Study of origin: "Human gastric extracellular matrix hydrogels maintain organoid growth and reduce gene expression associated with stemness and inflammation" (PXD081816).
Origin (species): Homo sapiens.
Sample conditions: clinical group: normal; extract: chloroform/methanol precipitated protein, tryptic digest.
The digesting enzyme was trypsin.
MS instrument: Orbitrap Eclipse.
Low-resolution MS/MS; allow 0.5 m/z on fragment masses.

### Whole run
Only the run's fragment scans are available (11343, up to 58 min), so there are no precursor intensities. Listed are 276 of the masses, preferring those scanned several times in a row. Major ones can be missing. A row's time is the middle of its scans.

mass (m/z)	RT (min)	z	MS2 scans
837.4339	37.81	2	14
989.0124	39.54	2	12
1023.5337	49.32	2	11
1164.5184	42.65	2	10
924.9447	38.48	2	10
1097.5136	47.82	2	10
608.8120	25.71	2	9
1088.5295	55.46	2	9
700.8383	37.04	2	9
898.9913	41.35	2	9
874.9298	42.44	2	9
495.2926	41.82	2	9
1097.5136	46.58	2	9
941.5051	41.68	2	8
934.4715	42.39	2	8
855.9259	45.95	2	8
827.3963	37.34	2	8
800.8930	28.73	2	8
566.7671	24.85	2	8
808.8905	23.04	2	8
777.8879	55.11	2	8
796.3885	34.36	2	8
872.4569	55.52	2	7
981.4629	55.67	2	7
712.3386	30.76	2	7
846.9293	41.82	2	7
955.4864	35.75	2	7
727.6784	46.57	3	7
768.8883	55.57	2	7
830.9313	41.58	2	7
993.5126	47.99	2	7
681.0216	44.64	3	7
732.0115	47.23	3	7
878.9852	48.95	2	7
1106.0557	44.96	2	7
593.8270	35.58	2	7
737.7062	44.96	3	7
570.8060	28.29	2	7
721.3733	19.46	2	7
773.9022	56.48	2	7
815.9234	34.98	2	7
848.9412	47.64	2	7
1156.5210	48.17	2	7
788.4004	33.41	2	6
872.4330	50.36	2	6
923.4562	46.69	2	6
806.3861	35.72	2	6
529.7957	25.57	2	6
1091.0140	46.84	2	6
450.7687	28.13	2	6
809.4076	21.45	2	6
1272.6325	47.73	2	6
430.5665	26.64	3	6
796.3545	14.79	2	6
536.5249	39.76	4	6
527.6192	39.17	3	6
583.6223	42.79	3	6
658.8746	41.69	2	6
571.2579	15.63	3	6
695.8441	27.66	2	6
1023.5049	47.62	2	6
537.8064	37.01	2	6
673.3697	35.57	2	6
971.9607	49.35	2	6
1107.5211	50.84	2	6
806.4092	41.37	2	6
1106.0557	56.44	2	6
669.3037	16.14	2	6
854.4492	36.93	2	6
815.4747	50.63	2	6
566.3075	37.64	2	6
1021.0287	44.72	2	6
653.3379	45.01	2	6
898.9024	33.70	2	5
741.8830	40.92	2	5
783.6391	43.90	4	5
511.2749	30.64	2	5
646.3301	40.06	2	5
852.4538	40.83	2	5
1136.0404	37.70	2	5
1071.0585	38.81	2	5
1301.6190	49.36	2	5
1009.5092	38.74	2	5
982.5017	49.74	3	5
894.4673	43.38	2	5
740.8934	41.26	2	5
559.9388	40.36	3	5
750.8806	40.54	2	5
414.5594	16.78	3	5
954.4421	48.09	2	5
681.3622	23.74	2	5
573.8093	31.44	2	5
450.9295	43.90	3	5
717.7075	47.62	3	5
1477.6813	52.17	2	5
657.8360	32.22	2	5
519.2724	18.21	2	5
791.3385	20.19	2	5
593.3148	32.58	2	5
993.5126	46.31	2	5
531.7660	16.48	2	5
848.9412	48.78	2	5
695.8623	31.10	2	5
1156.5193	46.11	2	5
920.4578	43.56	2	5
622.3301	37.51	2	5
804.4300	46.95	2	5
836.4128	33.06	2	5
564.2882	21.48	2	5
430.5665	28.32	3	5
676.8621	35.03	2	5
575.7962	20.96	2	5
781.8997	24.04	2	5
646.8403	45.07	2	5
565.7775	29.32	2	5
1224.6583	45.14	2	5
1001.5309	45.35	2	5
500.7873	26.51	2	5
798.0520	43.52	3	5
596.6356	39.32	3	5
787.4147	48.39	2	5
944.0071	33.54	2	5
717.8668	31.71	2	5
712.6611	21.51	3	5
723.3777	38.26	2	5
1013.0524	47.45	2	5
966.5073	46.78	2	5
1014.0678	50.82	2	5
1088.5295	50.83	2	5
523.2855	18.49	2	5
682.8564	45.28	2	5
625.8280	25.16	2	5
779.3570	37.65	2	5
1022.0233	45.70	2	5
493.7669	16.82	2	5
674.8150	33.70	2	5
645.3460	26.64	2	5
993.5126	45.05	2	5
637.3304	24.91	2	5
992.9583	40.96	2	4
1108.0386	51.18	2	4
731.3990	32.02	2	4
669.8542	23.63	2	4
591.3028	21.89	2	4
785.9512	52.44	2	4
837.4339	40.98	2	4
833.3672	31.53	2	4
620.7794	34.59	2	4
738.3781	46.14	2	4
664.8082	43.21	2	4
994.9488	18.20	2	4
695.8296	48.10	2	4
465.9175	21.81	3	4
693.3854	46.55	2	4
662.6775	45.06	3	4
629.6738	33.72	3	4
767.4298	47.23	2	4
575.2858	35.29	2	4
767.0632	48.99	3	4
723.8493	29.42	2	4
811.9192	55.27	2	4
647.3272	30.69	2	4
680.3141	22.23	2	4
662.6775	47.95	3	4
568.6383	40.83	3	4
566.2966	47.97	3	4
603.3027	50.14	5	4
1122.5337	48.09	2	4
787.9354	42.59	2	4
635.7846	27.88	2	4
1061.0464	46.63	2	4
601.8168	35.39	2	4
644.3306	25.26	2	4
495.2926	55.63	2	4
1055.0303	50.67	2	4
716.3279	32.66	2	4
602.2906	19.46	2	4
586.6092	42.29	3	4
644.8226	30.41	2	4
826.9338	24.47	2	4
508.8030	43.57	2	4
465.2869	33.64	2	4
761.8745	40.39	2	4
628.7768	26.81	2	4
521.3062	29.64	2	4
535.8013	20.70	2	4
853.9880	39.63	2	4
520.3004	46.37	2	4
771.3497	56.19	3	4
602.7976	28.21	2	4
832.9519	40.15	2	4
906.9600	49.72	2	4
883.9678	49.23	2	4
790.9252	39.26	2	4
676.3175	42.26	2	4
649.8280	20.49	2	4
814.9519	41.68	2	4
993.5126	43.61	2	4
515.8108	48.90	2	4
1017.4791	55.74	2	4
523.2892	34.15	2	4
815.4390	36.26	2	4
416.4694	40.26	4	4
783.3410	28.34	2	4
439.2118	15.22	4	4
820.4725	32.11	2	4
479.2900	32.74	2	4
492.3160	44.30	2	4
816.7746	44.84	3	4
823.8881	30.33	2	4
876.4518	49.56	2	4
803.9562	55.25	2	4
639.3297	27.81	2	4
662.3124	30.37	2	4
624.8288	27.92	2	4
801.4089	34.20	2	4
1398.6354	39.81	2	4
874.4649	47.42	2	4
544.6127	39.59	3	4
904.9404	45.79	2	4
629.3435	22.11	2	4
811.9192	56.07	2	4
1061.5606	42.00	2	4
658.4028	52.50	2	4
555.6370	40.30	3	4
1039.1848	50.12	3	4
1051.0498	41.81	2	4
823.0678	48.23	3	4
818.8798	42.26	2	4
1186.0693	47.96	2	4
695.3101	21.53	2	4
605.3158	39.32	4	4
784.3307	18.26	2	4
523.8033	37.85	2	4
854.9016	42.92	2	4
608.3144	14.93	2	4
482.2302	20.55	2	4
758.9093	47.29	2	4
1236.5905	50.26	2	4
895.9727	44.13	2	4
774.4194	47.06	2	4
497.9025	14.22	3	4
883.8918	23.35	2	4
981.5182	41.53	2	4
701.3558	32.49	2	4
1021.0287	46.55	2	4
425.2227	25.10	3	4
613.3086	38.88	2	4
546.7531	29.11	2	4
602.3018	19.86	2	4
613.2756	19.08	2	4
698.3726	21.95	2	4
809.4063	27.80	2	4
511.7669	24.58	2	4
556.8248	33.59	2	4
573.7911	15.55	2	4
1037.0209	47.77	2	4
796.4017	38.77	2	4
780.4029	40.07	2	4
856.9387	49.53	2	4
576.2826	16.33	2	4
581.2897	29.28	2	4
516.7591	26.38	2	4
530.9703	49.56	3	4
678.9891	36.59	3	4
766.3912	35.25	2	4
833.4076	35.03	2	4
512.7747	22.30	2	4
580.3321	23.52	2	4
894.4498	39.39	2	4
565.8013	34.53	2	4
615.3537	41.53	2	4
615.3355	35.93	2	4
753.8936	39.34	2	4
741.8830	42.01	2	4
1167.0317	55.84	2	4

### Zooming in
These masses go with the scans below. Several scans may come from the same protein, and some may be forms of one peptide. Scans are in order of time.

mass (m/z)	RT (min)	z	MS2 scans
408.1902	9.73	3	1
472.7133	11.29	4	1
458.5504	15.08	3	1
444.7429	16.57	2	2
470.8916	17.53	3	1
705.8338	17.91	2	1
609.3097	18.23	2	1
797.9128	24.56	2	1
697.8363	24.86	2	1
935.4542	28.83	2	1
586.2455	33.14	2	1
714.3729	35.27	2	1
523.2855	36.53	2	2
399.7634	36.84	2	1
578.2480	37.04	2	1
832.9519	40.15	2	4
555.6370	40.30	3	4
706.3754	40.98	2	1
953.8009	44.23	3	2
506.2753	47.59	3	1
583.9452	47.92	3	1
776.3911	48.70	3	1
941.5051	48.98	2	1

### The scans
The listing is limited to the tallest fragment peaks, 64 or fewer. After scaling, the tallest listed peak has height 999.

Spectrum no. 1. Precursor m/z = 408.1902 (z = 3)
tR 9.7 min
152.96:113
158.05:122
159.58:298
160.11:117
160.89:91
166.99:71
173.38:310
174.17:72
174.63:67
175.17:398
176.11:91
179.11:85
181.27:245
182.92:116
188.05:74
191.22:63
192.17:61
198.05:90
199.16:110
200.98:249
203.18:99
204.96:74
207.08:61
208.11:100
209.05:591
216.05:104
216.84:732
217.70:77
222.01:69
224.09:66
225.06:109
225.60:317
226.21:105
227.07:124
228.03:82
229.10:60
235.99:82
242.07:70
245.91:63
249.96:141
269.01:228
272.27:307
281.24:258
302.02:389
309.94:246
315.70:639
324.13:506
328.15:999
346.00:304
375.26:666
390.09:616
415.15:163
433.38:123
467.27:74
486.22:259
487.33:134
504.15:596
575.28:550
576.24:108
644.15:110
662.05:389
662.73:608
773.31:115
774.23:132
Call: HAHSQSAEAER
Chance of being right: 0.99
Alternatives: none
From: Laminin subunit beta-2 (LAMB2, P55268)
Peak annotations: y1 +R 175.17 | y3 +AE 375.26 | y4 +E 504.15 | y5 +A 575.28 | y6 +S 662.05 | b2 +HA 209.05 | b3 +H 346.00 | b5 2+ +SQ 281.24 | y1-NH3 158.05 | y4-H2O 486.22 | b2-H2O 191.22 | b3-H2O 328.15 | b4-H2O 415.15 | b6 3+ or b4 2+ 216.84 | y5 13C 576.24

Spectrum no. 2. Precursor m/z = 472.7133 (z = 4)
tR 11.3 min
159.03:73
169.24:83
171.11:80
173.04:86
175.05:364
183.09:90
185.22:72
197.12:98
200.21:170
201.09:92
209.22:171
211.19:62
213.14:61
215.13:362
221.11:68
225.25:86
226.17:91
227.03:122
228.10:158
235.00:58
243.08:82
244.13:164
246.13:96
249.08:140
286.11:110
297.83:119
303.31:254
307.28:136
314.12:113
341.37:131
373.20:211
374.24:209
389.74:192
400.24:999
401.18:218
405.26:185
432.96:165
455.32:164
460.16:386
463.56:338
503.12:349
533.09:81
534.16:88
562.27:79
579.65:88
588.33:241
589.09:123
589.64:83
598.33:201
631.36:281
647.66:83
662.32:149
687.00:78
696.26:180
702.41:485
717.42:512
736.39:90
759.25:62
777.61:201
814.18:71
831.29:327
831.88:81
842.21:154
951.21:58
Call: RENPPVEDSSDEDDKR
Chance of being right: 0.99
Alternatives: none
From: Dolichyl-diphosphooligosaccharide--protein glycosyltransferase subunit STT3B (STT3B, Q8TCJ2)
Peak annotations: y1 +R 175.05 | y2 +K 303.31 | y5 +EDD 662.32 | y7 2+ +SD 432.96 | y8 +S 951.21 | y9 2+ +D 534.16 | y10 2+ +E 598.33 | y12 2+ +PV 696.26 | b3 +REN 400.24 | b5 2+ +PP 297.83 | y6-H2O 759.25 | b3 13C 401.18

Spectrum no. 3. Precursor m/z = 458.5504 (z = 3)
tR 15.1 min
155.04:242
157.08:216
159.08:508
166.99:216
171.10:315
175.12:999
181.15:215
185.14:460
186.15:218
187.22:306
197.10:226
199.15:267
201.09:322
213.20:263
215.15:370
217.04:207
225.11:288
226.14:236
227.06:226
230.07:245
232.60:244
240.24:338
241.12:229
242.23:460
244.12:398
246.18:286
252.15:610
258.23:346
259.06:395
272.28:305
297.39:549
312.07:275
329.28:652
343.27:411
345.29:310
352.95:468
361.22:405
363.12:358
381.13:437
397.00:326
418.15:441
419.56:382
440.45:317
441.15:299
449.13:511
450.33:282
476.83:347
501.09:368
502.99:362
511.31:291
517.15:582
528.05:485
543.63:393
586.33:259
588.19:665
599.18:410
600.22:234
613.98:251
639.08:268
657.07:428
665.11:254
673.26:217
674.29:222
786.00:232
Call: HNEM[+15.9949]EEAVGTIK
Chance of being right: 0.99
Alternatives: none
From: Serine/threonine-protein kinase MRCK beta (CDC42BPB, Q9Y5S2)
Peak annotations: y3 +TIK 361.22 | y3 2+ 181.15 | y4 +G 418.15 | y5 +V 517.15 | y6 +A 588.19 | b3 +HNE 381.13 | b4 +M[+15.9949] 528.05 | b5 +E 657.07 | b5 2+ 329.28 | b6 +E 786.00 | b5-H2O 639.08 | a3 352.95

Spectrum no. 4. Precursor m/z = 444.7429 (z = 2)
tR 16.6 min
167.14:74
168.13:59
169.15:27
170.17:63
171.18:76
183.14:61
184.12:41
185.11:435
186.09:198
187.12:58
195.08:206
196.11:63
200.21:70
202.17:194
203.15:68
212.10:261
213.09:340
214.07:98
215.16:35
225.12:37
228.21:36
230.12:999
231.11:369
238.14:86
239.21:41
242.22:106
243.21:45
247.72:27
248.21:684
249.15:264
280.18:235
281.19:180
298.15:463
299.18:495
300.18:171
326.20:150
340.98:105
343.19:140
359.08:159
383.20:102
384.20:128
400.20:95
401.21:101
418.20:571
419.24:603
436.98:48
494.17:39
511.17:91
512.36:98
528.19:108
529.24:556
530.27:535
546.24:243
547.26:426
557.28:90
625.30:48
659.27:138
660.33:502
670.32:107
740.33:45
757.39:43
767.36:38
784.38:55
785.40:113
Call: DNIQGITK
Chance of being right: 0.75
Alternatives: QTEELIR (confidence 0.15)
Peak annotations under the best match: y2 +TK 248.21 | y4 +GI 418.20 | y5 +Q 546.24 | b2 +DN 230.12 | b3 +I 343.19 | b5 +QG 528.19 | b2-H2O 212.10 | b2-NH3 213.09 | b3-NH3 326.20 | b5-NH3 511.17 | a2 202.17

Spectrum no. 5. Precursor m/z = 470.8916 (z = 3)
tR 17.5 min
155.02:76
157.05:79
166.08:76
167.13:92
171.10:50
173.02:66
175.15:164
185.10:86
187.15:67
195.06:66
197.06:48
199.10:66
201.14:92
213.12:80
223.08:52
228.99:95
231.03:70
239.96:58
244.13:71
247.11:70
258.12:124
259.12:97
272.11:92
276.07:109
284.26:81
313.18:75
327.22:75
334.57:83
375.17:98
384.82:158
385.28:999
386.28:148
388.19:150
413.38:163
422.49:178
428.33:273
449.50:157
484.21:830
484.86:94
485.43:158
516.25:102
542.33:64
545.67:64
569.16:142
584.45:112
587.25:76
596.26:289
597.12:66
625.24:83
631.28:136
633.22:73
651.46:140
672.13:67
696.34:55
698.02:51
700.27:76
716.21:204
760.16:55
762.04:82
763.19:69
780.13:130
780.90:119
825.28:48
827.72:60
Call: RLDVM[+15.9949]EEM[+15.9949]VEK
Chance of being right: 0.99
Alternatives: none
From: Placenta-specific protein 9 (PLAC9, Q5JTB6)
Peak annotations: y2 +EK 276.07 | y3 +V 375.17 | y6 +EEM[+15.9949] 780.13 | b3 +RLD 385.28 | b4 +V 484.21 | b5 +M[+15.9949] 631.28 | y2-H2O 258.12 | b3 13C 386.28

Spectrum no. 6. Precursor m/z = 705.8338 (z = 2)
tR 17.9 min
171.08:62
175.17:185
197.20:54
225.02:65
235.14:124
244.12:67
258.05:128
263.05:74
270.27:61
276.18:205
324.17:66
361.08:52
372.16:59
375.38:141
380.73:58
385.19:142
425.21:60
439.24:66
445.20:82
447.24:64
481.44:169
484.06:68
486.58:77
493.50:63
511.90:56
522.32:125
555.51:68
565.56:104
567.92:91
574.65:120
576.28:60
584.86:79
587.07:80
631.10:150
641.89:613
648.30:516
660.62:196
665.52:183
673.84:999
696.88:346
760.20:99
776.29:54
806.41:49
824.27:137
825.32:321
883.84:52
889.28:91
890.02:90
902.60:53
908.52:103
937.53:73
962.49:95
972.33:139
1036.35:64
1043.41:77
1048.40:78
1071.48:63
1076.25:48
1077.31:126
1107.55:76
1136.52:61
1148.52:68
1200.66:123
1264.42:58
Same neutral mass as scan 5, at another charge and at about the same time. Shared peaks include scan 5's b3, b5, y2 and y3.
Call: RLDVM[+15.9949]EEM[+15.9949]VEK
Chance of being right: 0.99
Alternatives: none
From: Placenta-specific protein 9 (PLAC9, Q5JTB6)
Peak annotations: y2 +EK 276.18 | y3 +V 375.38 | y4 +M[+15.9949] 522.32 | b2 +RL 270.27 | b3 +D 385.19 | b5 +VM[+15.9949] 631.10 | b6 +E 760.20 | b7 +E 889.28 | b7 2+ 445.20 | b8 +M[+15.9949] 1036.35 | b10 +VE 1264.42 | y2-H2O 258.05 | a9 1107.55 | prec-H2O 2+ 696.88

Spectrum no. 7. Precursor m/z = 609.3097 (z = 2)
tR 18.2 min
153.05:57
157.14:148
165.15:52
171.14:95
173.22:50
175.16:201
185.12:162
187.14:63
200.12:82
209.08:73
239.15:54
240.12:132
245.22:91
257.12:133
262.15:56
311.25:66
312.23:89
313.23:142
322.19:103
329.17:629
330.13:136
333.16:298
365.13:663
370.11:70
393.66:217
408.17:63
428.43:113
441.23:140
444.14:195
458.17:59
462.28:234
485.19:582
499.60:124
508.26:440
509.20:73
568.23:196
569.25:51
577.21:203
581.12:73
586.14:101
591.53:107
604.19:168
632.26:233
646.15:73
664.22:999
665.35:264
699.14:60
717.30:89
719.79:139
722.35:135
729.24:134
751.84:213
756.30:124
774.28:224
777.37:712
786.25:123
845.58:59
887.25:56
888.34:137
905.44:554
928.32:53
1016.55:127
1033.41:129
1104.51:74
Call: LAQQISDEASR
Chance of being right: 0.99
Alternatives: none
From: Ubiquitin carboxyl-terminal hydrolase 9X (USP9X, Q93008)
Peak annotations: y1 +R 175.16 | y2 +S 262.15 | y3 +A 333.16 | y4 +E 462.28 | y5 +D 577.21 | y6 +S 664.22 | y7 +I 777.37 | y8 +Q 905.44 | y9 +Q 1033.41 | y10 +A 1104.51 | b2 +LA 185.12 | b3 +Q 313.23 | b4 +Q 441.23 | b7 +ISD 756.30 | y6-H2O 646.15 | y9-H2O 2+ 508.26 | a2 or y1-H2O 157.14 | y4-H2O or y8-H2O 2+ 444.14 | y6 13C 665.35

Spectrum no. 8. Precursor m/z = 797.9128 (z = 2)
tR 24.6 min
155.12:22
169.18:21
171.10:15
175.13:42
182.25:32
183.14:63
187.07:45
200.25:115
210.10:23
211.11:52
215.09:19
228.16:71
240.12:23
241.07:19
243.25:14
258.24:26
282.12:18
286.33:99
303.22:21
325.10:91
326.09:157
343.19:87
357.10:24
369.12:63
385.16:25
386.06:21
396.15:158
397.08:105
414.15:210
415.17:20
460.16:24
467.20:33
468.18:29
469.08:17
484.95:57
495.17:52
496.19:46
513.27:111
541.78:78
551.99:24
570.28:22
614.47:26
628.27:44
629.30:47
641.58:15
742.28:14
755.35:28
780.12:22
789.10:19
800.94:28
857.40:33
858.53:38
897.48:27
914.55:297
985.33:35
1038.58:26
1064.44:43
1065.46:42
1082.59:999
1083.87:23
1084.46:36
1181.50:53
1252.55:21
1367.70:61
Call: [+42.0106]-SRKASENVEYTLR
Chance of being right: 0.95
Alternatives: none
From: Proton myo-inositol cotransporter (SLC2A13, Q96QE2)
Peak annotations: y1 +R 175.13 | y10 1181.50 | b2 +[+42.0106]-SR 286.33 | b3 +K 414.15 | b8 914.55 | b3-H2O 396.15 | b4-H2O 467.20 | b8-NH3 897.48 | b9-H2O 2+ 513.27 | a2 258.24 | b3 13C 415.17

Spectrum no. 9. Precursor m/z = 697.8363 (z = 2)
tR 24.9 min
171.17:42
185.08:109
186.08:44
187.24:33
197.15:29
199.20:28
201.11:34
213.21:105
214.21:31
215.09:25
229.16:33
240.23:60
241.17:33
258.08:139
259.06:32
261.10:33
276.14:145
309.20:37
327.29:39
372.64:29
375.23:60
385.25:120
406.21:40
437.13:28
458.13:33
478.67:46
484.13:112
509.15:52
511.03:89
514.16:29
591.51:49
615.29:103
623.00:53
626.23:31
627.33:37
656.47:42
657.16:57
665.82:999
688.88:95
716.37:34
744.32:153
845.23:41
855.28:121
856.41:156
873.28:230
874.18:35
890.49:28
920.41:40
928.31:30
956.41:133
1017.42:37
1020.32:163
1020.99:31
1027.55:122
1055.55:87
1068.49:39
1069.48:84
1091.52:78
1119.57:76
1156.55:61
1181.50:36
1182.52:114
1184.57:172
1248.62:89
Against scan 5, the neutral mass is about 15.99 Da lighter. The peaks in common include scan 5's b3, b4, y2 and y3. Shifted by that mass: scan 5's b5 to 615.29.
Call: RLDVMEEM[+15.9949]VEK
Chance of being right: 0.99
Alternatives: none
From: Placenta-specific protein 9 (PLAC9, Q5JTB6)
Peak annotations: y2 +EK 276.14 | y3 +V 375.23 | b3 +RLD 385.25 | b4 +V 484.13 | b5 +M 615.29 | b6 +E 744.32 | b7 +E 873.28 | b8 +M[+15.9949] 1020.32 | b8 2+ 511.03 | b9 +V 1119.57 | b10 +E 1248.62 | y2-H2O 258.08 | b7-H2O 855.28 | b7-NH3 856.41 | a6 716.37 | a9 1091.52 | prec-H2O 2+ 688.88 | b7 13C 874.18

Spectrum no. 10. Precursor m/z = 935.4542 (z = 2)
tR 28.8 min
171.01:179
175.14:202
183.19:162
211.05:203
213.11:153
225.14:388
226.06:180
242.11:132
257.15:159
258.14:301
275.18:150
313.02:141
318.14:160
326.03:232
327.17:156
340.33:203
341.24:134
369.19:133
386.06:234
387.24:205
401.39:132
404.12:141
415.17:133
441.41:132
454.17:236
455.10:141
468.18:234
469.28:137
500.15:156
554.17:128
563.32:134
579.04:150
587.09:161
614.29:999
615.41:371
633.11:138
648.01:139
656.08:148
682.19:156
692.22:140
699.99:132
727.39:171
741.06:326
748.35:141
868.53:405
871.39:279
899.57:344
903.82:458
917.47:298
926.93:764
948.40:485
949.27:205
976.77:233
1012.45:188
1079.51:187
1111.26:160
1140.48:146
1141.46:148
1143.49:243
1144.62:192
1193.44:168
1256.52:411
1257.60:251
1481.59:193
Call: HSQSM[+15.9949]IEDAQLPLEQK
Chance of being right: 0.99
Alternatives: none
From: Ras GTPase-activating-like protein IQGAP2 (IQGAP2, Q13576)
Peak annotations: y2 +QK 275.18 | y3 +E 404.12 | y5 +PL 614.29 | y6 +L 727.39 | b2 +HS 225.14 | b5 +QSM[+15.9949] 587.09 | b10 1143.49 | b11 +L 1256.52 | y2-H2O 257.15 | y2-NH3 258.14 | prec-H2O 2+ 926.93 | y5 13C 615.41 | b10 13C 1144.62 | b11 13C 1257.60

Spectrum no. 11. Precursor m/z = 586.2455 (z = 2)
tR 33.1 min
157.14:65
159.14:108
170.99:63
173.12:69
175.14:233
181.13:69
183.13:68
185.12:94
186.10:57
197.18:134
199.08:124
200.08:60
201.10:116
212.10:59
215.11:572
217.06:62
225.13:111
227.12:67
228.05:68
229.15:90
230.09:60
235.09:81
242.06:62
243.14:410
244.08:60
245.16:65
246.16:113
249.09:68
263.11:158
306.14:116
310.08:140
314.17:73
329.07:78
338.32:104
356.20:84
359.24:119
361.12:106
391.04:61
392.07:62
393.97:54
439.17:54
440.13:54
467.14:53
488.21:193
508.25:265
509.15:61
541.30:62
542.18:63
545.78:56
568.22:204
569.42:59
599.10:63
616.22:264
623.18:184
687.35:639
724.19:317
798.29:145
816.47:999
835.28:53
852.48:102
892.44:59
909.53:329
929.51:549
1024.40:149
Call: M[+15.9949]DGQTDFWR
Chance of being right: 0.99
Alternatives: none
From: Tenascin-X (TNXB, P22105)
Peak annotations: y1 +R 175.14 | y2 +W 361.12 | y3 +F 508.25 | y4 +D 623.18 | y5 +T 724.19 | y6 +Q 852.48 | y7 +G 909.53 | y8 +D 1024.40 | b2 +M[+15.9949]D 263.11 | y1-H2O 157.14 | y6-NH3 835.28 | y7-NH3 892.44 | b2-H2O 245.16 | a2 235.09 | W immonium 159.14 | y3 13C 509.15

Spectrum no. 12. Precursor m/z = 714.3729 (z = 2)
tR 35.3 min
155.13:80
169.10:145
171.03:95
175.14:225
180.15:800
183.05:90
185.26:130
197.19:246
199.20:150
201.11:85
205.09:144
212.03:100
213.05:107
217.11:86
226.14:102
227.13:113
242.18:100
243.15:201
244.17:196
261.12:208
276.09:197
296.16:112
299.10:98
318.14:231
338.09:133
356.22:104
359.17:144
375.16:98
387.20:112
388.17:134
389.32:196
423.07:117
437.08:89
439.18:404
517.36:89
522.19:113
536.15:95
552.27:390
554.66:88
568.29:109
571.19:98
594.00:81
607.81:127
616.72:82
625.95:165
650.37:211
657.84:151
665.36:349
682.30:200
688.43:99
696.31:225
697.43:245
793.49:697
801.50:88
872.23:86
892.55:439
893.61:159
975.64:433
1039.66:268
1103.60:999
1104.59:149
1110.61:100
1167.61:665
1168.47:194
Call: IM[+15.9949]GAM[+15.9949]VQIITYR
Chance of being right: 0.99
Alternatives: none
From: Eosinophil peroxidase (EPX, P11678)
Peak annotations: y1 +R 175.14 | y2 +Y 338.09 | y3 +T 439.18 | y4 +I 552.27 | y5 +I 665.36 | y6 +Q 793.49 | y7 +V 892.55 | y8 +M[+15.9949] 1039.66 | y9 +A 1110.61 | y10 +G 1167.61 | y11 2+ +M[+15.9949] 657.84 | b2 +IM[+15.9949] 261.12 | b3 +G 318.14 | b4 +A 389.32 | b5 +M[+15.9949] 536.15 | b2-H2O 243.15 | y7 13C 893.61 | y10 13C 1168.47

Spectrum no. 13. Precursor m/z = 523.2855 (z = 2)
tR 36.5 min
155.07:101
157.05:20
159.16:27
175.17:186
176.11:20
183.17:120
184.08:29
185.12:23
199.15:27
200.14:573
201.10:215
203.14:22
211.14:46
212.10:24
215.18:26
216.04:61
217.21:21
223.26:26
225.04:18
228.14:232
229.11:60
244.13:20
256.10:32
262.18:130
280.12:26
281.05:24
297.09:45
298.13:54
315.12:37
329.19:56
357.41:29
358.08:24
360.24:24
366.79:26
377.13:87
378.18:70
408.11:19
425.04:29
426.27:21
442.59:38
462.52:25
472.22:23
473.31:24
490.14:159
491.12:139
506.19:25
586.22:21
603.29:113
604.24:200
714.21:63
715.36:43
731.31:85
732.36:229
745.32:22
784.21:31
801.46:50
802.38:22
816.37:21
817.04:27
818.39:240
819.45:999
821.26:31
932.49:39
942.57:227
Call: NLSQILSDR
Chance of being right: 0.90
Alternatives: none
From: Stomatin (STOM, P27105)
Peak annotations: y1 +R 175.17 | y3 +SD 377.13 | y4 +L 490.14 | y5 +I 603.29 | y6 +Q 731.31 | y7 +S 818.39 | b2 +NL 228.14 | b3 +S 315.12 | y1-H2O 157.05 | y4-H2O 472.22 | y5-NH3 586.22 | y7-NH3 801.46 | b2-NH3 211.14 | b3-H2O 297.09 | b3-NH3 298.13 | a2 200.14 | y7-NH3 13C 802.38

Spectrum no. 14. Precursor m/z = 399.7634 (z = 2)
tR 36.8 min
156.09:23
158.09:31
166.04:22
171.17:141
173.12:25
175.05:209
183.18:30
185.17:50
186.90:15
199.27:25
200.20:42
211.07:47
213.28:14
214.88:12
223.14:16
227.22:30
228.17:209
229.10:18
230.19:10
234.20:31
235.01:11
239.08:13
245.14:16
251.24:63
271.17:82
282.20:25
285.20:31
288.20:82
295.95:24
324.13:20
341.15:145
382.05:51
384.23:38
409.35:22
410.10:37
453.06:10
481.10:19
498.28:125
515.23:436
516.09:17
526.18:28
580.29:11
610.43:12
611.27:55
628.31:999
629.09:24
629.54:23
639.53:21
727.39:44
Call: AVLNLLR
Chance of being right: 0.98
Alternatives: none
From: Ubiquitin carboxyl-terminal hydrolase 9X (USP9X, Q93008)
Peak annotations: y1 +R 175.05 | y2 +L 288.20 | y4 +NL 515.23 | y5 +L 628.31 | y6 +V 727.39 | b2 +AV 171.17 | y1-NH3 158.09 | y2-NH3 271.17 | y3-NH3 384.23 | y4-NH3 498.28 | y5-NH3 611.27 | y4 13C 516.09

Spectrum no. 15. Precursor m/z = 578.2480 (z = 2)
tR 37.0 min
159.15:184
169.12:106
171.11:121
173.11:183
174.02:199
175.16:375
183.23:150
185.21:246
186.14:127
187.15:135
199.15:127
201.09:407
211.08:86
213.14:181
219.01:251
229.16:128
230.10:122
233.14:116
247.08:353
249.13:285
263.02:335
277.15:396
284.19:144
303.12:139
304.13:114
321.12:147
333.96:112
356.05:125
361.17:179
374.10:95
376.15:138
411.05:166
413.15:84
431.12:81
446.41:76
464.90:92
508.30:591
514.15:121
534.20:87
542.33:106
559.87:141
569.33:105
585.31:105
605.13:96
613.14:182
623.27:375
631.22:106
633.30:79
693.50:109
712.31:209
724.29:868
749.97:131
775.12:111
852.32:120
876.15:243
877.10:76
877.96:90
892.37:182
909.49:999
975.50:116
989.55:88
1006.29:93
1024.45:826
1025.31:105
Against scan 11, the neutral mass is about 15.99 Da lighter. Shared peaks include scan 11's y1, y2, y3, y4, y5, y6, y7 and y8. Shifted by that mass: that scan's b2 to 247.08.
Call: MDGQTDFWR
Chance of being right: 0.99
Alternatives: none
From: Tenascin-X (TNXB, P22105)
Peak annotations: y1 +R 175.16 | y2 +W 361.17 | y3 +F 508.30 | y4 +D 623.27 | y5 +T 724.29 | y6 +Q 852.32 | y7 +G 909.49 | y8 +D 1024.45 | b2 +MD 247.08 | b3 +G 304.13 | y7-NH3 892.37 | y7-H2O 2+ 446.41 | b2-H2O 229.16 | b6-NH3 631.22 | a2 219.01 | prec-H2O 2+ 569.33 | W immonium 159.15 | y8 13C 1025.31

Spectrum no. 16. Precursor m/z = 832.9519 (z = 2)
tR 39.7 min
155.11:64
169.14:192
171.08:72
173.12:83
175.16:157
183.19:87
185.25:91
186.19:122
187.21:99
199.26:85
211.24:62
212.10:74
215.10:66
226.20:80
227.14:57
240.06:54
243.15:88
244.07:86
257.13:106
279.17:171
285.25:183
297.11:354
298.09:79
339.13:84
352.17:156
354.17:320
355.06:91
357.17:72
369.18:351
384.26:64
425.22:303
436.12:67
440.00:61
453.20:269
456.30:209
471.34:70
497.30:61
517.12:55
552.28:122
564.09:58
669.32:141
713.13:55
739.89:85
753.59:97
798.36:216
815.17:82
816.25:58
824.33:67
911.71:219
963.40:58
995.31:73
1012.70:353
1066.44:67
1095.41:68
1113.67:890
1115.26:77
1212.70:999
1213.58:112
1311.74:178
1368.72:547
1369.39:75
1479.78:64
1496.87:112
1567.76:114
Call: PAQGVVTTLENVSPPR
Chance of being right: 0.90
Alternatives: none
From: Fibronectin (FN1, P02751)
Peak annotations: y1 +R 175.16 | y3 +PP 369.18 | y4 +S 456.30 | y6 +NV 669.32 | y7 +E 798.36 | y8 +L 911.71 | y9 +T 1012.70 | y10 +T 1113.67 | y11 +V 1212.70 | y12 +V 1311.74 | y13 +G 1368.72 | y14 +Q 1496.87 | y15 +A 1567.76 | b2 +PA 169.14 | b3 +Q 297.11 | b4 +G 354.17 | b5 +V 453.20 | b6 +V 552.28 | y3-NH3 352.17 | y10-H2O 1095.41 | y14-NH3 1479.78 | y14-H2O 2+ 739.89 | b3-H2O 279.17 | b5-NH3 436.12 | a5 425.22 | b4 13C 355.06 | y11 13C 1213.58

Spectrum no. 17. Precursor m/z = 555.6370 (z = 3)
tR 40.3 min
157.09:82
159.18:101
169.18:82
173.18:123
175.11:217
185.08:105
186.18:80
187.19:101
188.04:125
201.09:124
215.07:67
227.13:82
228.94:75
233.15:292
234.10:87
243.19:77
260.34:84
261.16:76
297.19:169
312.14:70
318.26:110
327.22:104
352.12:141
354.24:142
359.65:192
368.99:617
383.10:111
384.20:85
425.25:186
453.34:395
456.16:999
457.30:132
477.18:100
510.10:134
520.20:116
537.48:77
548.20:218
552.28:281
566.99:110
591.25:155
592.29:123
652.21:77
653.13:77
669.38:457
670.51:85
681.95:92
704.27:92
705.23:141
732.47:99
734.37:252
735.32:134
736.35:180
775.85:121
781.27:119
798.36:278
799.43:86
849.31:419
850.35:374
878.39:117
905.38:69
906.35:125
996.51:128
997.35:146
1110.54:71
The same neutral mass as scan 16, in a different charge state. Recurring here: that scan's b2, b3, b4, b5, b6, y1, y6 and y7.
Call: PAQGVVTTLENVSPPR
Chance of being right: 0.90
Alternatives: DTALETALNAKAYKR (confidence 0.05)
From: Fibronectin (FN1, P02751)
Peak annotations under the best match: y1 +R 175.11 | y3 2+ +PP 185.08 | y4 2+ +S 228.94 | y6 +NV 669.38 | y7 +E 798.36 | b2 +PA 169.18 | b3 +Q 297.19 | b4 +G 354.24 | b5 +V 453.34 | b6 +V 552.28 | b10 996.51 | b11 +N 1110.54 | y1-H2O 157.09 | b8-H2O 736.35 | b8-H2O 2+ or y3 368.99 | a5 or b9-H2O 2+ 425.25 | y4 or y8 2+ 456.16 | y6 13C 670.51 | y7 13C 799.43

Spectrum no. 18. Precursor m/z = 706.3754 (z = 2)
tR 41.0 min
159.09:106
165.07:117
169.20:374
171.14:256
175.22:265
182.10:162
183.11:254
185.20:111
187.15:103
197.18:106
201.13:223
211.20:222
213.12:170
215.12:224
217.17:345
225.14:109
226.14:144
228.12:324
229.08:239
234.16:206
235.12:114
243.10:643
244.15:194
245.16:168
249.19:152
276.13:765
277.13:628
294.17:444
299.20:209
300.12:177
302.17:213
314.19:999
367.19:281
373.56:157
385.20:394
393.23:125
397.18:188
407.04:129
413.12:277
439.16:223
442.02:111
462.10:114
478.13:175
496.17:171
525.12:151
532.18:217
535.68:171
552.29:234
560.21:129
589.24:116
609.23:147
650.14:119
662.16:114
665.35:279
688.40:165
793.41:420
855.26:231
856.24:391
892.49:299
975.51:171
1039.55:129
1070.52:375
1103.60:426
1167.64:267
Relative to scan 12, the neutral mass is about 15.99 Da lighter. Shared peaks include that scan's y1, y3, y4, y5, y6, y7, y8 and y10. Shifted by that mass: scan 12's b3 to 302.17.
Call: IMGAM[+15.9949]VQIITYR
Chance of being right: 0.99
Alternatives: none
From: Eosinophil peroxidase (EPX, P11678)
Peak annotations: y1 +R 175.22 | y3 +TY 439.16 | y4 +I 552.29 | y5 +I 665.35 | y6 +Q 793.41 | y6 2+ 397.18 | y7 +V 892.49 | y8 +M[+15.9949] 1039.55 | y10 +GA 1167.64 | b3 +IMG 302.17 | a2 217.17

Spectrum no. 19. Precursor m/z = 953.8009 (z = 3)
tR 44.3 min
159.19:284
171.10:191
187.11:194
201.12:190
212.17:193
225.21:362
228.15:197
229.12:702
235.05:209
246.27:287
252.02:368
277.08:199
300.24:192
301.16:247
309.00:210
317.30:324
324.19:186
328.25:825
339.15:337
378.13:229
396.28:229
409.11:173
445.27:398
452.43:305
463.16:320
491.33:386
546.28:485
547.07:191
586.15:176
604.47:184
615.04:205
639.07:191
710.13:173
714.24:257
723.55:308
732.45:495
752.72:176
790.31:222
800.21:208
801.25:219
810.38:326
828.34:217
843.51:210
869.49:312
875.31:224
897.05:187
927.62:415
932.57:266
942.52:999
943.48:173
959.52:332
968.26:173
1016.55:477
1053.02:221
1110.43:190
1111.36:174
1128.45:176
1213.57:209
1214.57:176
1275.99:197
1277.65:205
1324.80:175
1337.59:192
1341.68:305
Call: LDVYLSHNPAGTSVQNM[+15.9949]FHWTQAVK
Chance of being right: 0.99
Alternatives: none
From: Gastric triacylglycerol lipase (LIPF, P07098)
Peak annotations: y2 +VK 246.27 | y3 +A 317.30 | y4 +Q 445.27 | y5 +T 546.28 | y6 +W 732.45 | y7 +H 869.49 | y8 +F 1016.55 | y10 +NM[+15.9949] 1277.65 | y15 2+ 875.31 | y17 2+ +PA 959.52 | y20 2+ +SHN 1128.45 | b2 +LD 229.12 | b3 +V 328.25 | b4 +Y 491.33 | b5 +L 604.47 | b7 +SH 828.34 | b8 +N 942.52 | b19 3+ 710.13 | y2-H2O 228.15 | a2 201.12 | a3 or y3-NH3 300.24 | y12 2+ or y20 3+ 752.72 | b8 13C 943.48

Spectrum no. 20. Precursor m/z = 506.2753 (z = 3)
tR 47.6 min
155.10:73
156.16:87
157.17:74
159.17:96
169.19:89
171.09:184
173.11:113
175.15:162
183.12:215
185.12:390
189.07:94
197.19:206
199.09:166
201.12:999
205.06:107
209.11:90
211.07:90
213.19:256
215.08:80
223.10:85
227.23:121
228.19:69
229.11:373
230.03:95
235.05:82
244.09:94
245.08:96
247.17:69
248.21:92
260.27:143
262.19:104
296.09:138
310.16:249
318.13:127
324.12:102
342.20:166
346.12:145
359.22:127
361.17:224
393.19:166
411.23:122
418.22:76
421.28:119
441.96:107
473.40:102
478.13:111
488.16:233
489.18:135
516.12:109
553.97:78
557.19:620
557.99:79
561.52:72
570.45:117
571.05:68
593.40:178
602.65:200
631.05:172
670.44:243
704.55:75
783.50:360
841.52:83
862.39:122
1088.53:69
Call: VLTPPM[+15.9949]GTVMDVLK
Chance of being right: 0.90
Alternatives: VLTPPMGTVM[+15.9949]DVLK (confidence 0.05)
From: Transforming growth factor-beta-induced protein ig-h3 (TGFBI, Q15582)
Peak annotations under the best match: y2 +LK 260.27 | y3 +V 359.22 | y6 +VMD 704.55 | y8 +GT 862.39 | y10 2+ +PM[+15.9949] 553.97 | y11 2+ +P 602.65 | b2 +VL 213.19 | b4 +TP 411.23 | y3-NH3 342.20 | y10-H2O 1088.53 | b4-H2O 393.19 | b11-H2O 2+ 571.05 | a2 185.12

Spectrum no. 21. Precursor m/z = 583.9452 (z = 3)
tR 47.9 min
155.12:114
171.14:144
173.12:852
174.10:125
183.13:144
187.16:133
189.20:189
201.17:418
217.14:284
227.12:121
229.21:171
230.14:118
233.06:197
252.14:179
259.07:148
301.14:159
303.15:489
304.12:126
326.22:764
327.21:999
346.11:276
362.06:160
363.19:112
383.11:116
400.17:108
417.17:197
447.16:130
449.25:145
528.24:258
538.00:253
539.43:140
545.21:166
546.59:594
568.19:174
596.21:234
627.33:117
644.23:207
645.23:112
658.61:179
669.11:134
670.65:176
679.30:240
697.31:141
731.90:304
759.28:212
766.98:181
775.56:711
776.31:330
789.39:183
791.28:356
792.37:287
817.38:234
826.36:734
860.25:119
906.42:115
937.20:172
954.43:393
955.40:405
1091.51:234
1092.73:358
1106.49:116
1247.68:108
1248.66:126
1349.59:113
Call: LSESGAIM[+15.9949]TDLEENPK
Chance of being right: 0.85
Alternatives: none
From: Phosducin-like protein 3 (PDCL3, Q9H2J4)
Peak annotations: y9 1092.73 | y9 2+ 546.59 | y14 2+ 775.56 | b2 +LS 201.17 | b4 +ES 417.17 | b6 +GA 545.21 | b9 +IM[+15.9949]T 906.42 | b11 2+ +DL 568.19 | b13 2+ +EE 697.31 | y2-NH3 227.12 | b2-H2O 183.13 | a2 173.12

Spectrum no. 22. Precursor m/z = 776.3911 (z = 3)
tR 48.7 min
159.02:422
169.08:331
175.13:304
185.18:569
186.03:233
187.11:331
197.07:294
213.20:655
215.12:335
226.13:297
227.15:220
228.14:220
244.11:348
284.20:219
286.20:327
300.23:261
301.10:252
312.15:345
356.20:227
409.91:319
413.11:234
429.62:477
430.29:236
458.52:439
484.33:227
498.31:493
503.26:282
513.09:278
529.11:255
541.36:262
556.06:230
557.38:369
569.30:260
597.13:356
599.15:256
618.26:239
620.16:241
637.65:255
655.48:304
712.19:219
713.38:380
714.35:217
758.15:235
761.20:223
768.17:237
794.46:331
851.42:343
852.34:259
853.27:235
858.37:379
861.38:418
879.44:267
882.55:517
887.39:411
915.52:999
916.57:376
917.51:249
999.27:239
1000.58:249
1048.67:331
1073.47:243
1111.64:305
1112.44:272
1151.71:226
Call: VLVWVTDGGSSDPVGPPM[+15.9949]QELK
Chance of being right: 0.90
Alternatives: none
From: von Willebrand factor A domain-containing protein 1 (VWA1, Q6PCB0)
Peak annotations: y6 761.20 | y7 +P 858.37 | y10 +PVG 1111.64 | y15 2+ 758.15 | b2 +VL 213.20 | b3 +V 312.15 | b4 +W 498.31 | a2 185.18 | a3 284.20 | y8 or y18 2+ 915.52 | W immonium 159.02 | y10 13C 1112.44

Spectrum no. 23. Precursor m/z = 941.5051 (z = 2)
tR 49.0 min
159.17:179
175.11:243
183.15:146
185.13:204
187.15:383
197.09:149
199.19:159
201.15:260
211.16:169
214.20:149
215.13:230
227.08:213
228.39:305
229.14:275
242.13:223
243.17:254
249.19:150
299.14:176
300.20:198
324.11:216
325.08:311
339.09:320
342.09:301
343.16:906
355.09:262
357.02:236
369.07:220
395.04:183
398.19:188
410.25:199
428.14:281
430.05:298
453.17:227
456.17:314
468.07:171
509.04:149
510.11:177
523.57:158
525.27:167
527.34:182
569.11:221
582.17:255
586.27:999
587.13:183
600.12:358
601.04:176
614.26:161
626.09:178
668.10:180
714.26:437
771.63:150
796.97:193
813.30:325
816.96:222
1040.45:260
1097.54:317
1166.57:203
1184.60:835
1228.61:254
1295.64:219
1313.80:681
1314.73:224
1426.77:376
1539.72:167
Call: LAASLAAC[+57.0215]AQLSALAASHR
Chance of being right: 0.50
Alternatives: none
From: E3 ubiquitin-protein ligase HERC2 (HERC2, O95714), if the peptide is right
Peak annotations: y1 +R 175.11 | y14 1426.77 | y14 2+ 714.26 | y15 +L 1539.72 | b2 +LA 185.13 | b4 +AS 343.16 | b5 +L 456.17 | b6 +A 527.34 | b13 1228.61 | y4-NH3 453.17 | b4-H2O 325.08

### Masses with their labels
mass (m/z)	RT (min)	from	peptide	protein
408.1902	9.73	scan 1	HAHSQSAEAER	LAMB2
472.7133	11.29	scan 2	RENPPVEDSSDEDDKR	STT3B
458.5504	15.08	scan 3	HNEM[+15.9949]EEAVGTIK	CDC42BPB
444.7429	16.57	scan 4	DNIQGITK (uncertain)	-
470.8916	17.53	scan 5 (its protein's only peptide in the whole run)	RLDVM[+15.9949]EEM[+15.9949]VEK	PLAC9 (rests on one peptide)
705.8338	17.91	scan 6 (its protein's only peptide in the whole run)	RLDVM[+15.9949]EEM[+15.9949]VEK	PLAC9 (rests on one peptide)
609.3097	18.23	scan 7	LAQQISDEASR	USP9X
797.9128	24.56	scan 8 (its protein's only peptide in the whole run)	[+42.0106]-SRKASENVEYTLR	SLC2A13 (rests on one peptide)
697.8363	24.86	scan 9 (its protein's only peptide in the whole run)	RLDVMEEM[+15.9949]VEK	PLAC9 (rests on one peptide)
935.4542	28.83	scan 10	HSQSM[+15.9949]IEDAQLPLEQK	IQGAP2
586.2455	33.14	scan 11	M[+15.9949]DGQTDFWR	TNXB
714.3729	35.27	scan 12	IM[+15.9949]GAM[+15.9949]VQIITYR	EPX
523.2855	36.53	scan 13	NLSQILSDR	STOM
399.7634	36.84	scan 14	AVLNLLR	USP9X
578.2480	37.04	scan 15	MDGQTDFWR	TNXB
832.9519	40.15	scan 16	PAQGVVTTLENVSPPR	FN1
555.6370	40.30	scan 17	PAQGVVTTLENVSPPR	FN1
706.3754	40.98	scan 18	IMGAM[+15.9949]VQIITYR	EPX
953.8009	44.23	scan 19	LDVYLSHNPAGTSVQNM[+15.9949]FHWTQAVK	LIPF
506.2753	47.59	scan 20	VLTPPM[+15.9949]GTVMDVLK (site uncertain)	TGFBI
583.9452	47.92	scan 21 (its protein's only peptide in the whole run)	LSESGAIM[+15.9949]TDLEENPK	PDCL3 (rests on one peptide)
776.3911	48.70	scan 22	VLVWVTDGGSSDPVGPPM[+15.9949]QELK	VWA1
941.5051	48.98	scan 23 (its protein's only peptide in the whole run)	LAASLAAC[+57.0215]AQLSALAASHR (uncertain)	HERC2, if the peptide is right (rests on one peptide)

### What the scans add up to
- Scans 7 and 14: 2 peptides of Ubiquitin carboxyl-terminal hydrolase 9X (USP9X, Q93008). These scans cover residues 1221-1231 and 2159-2165 of its 2554 residues.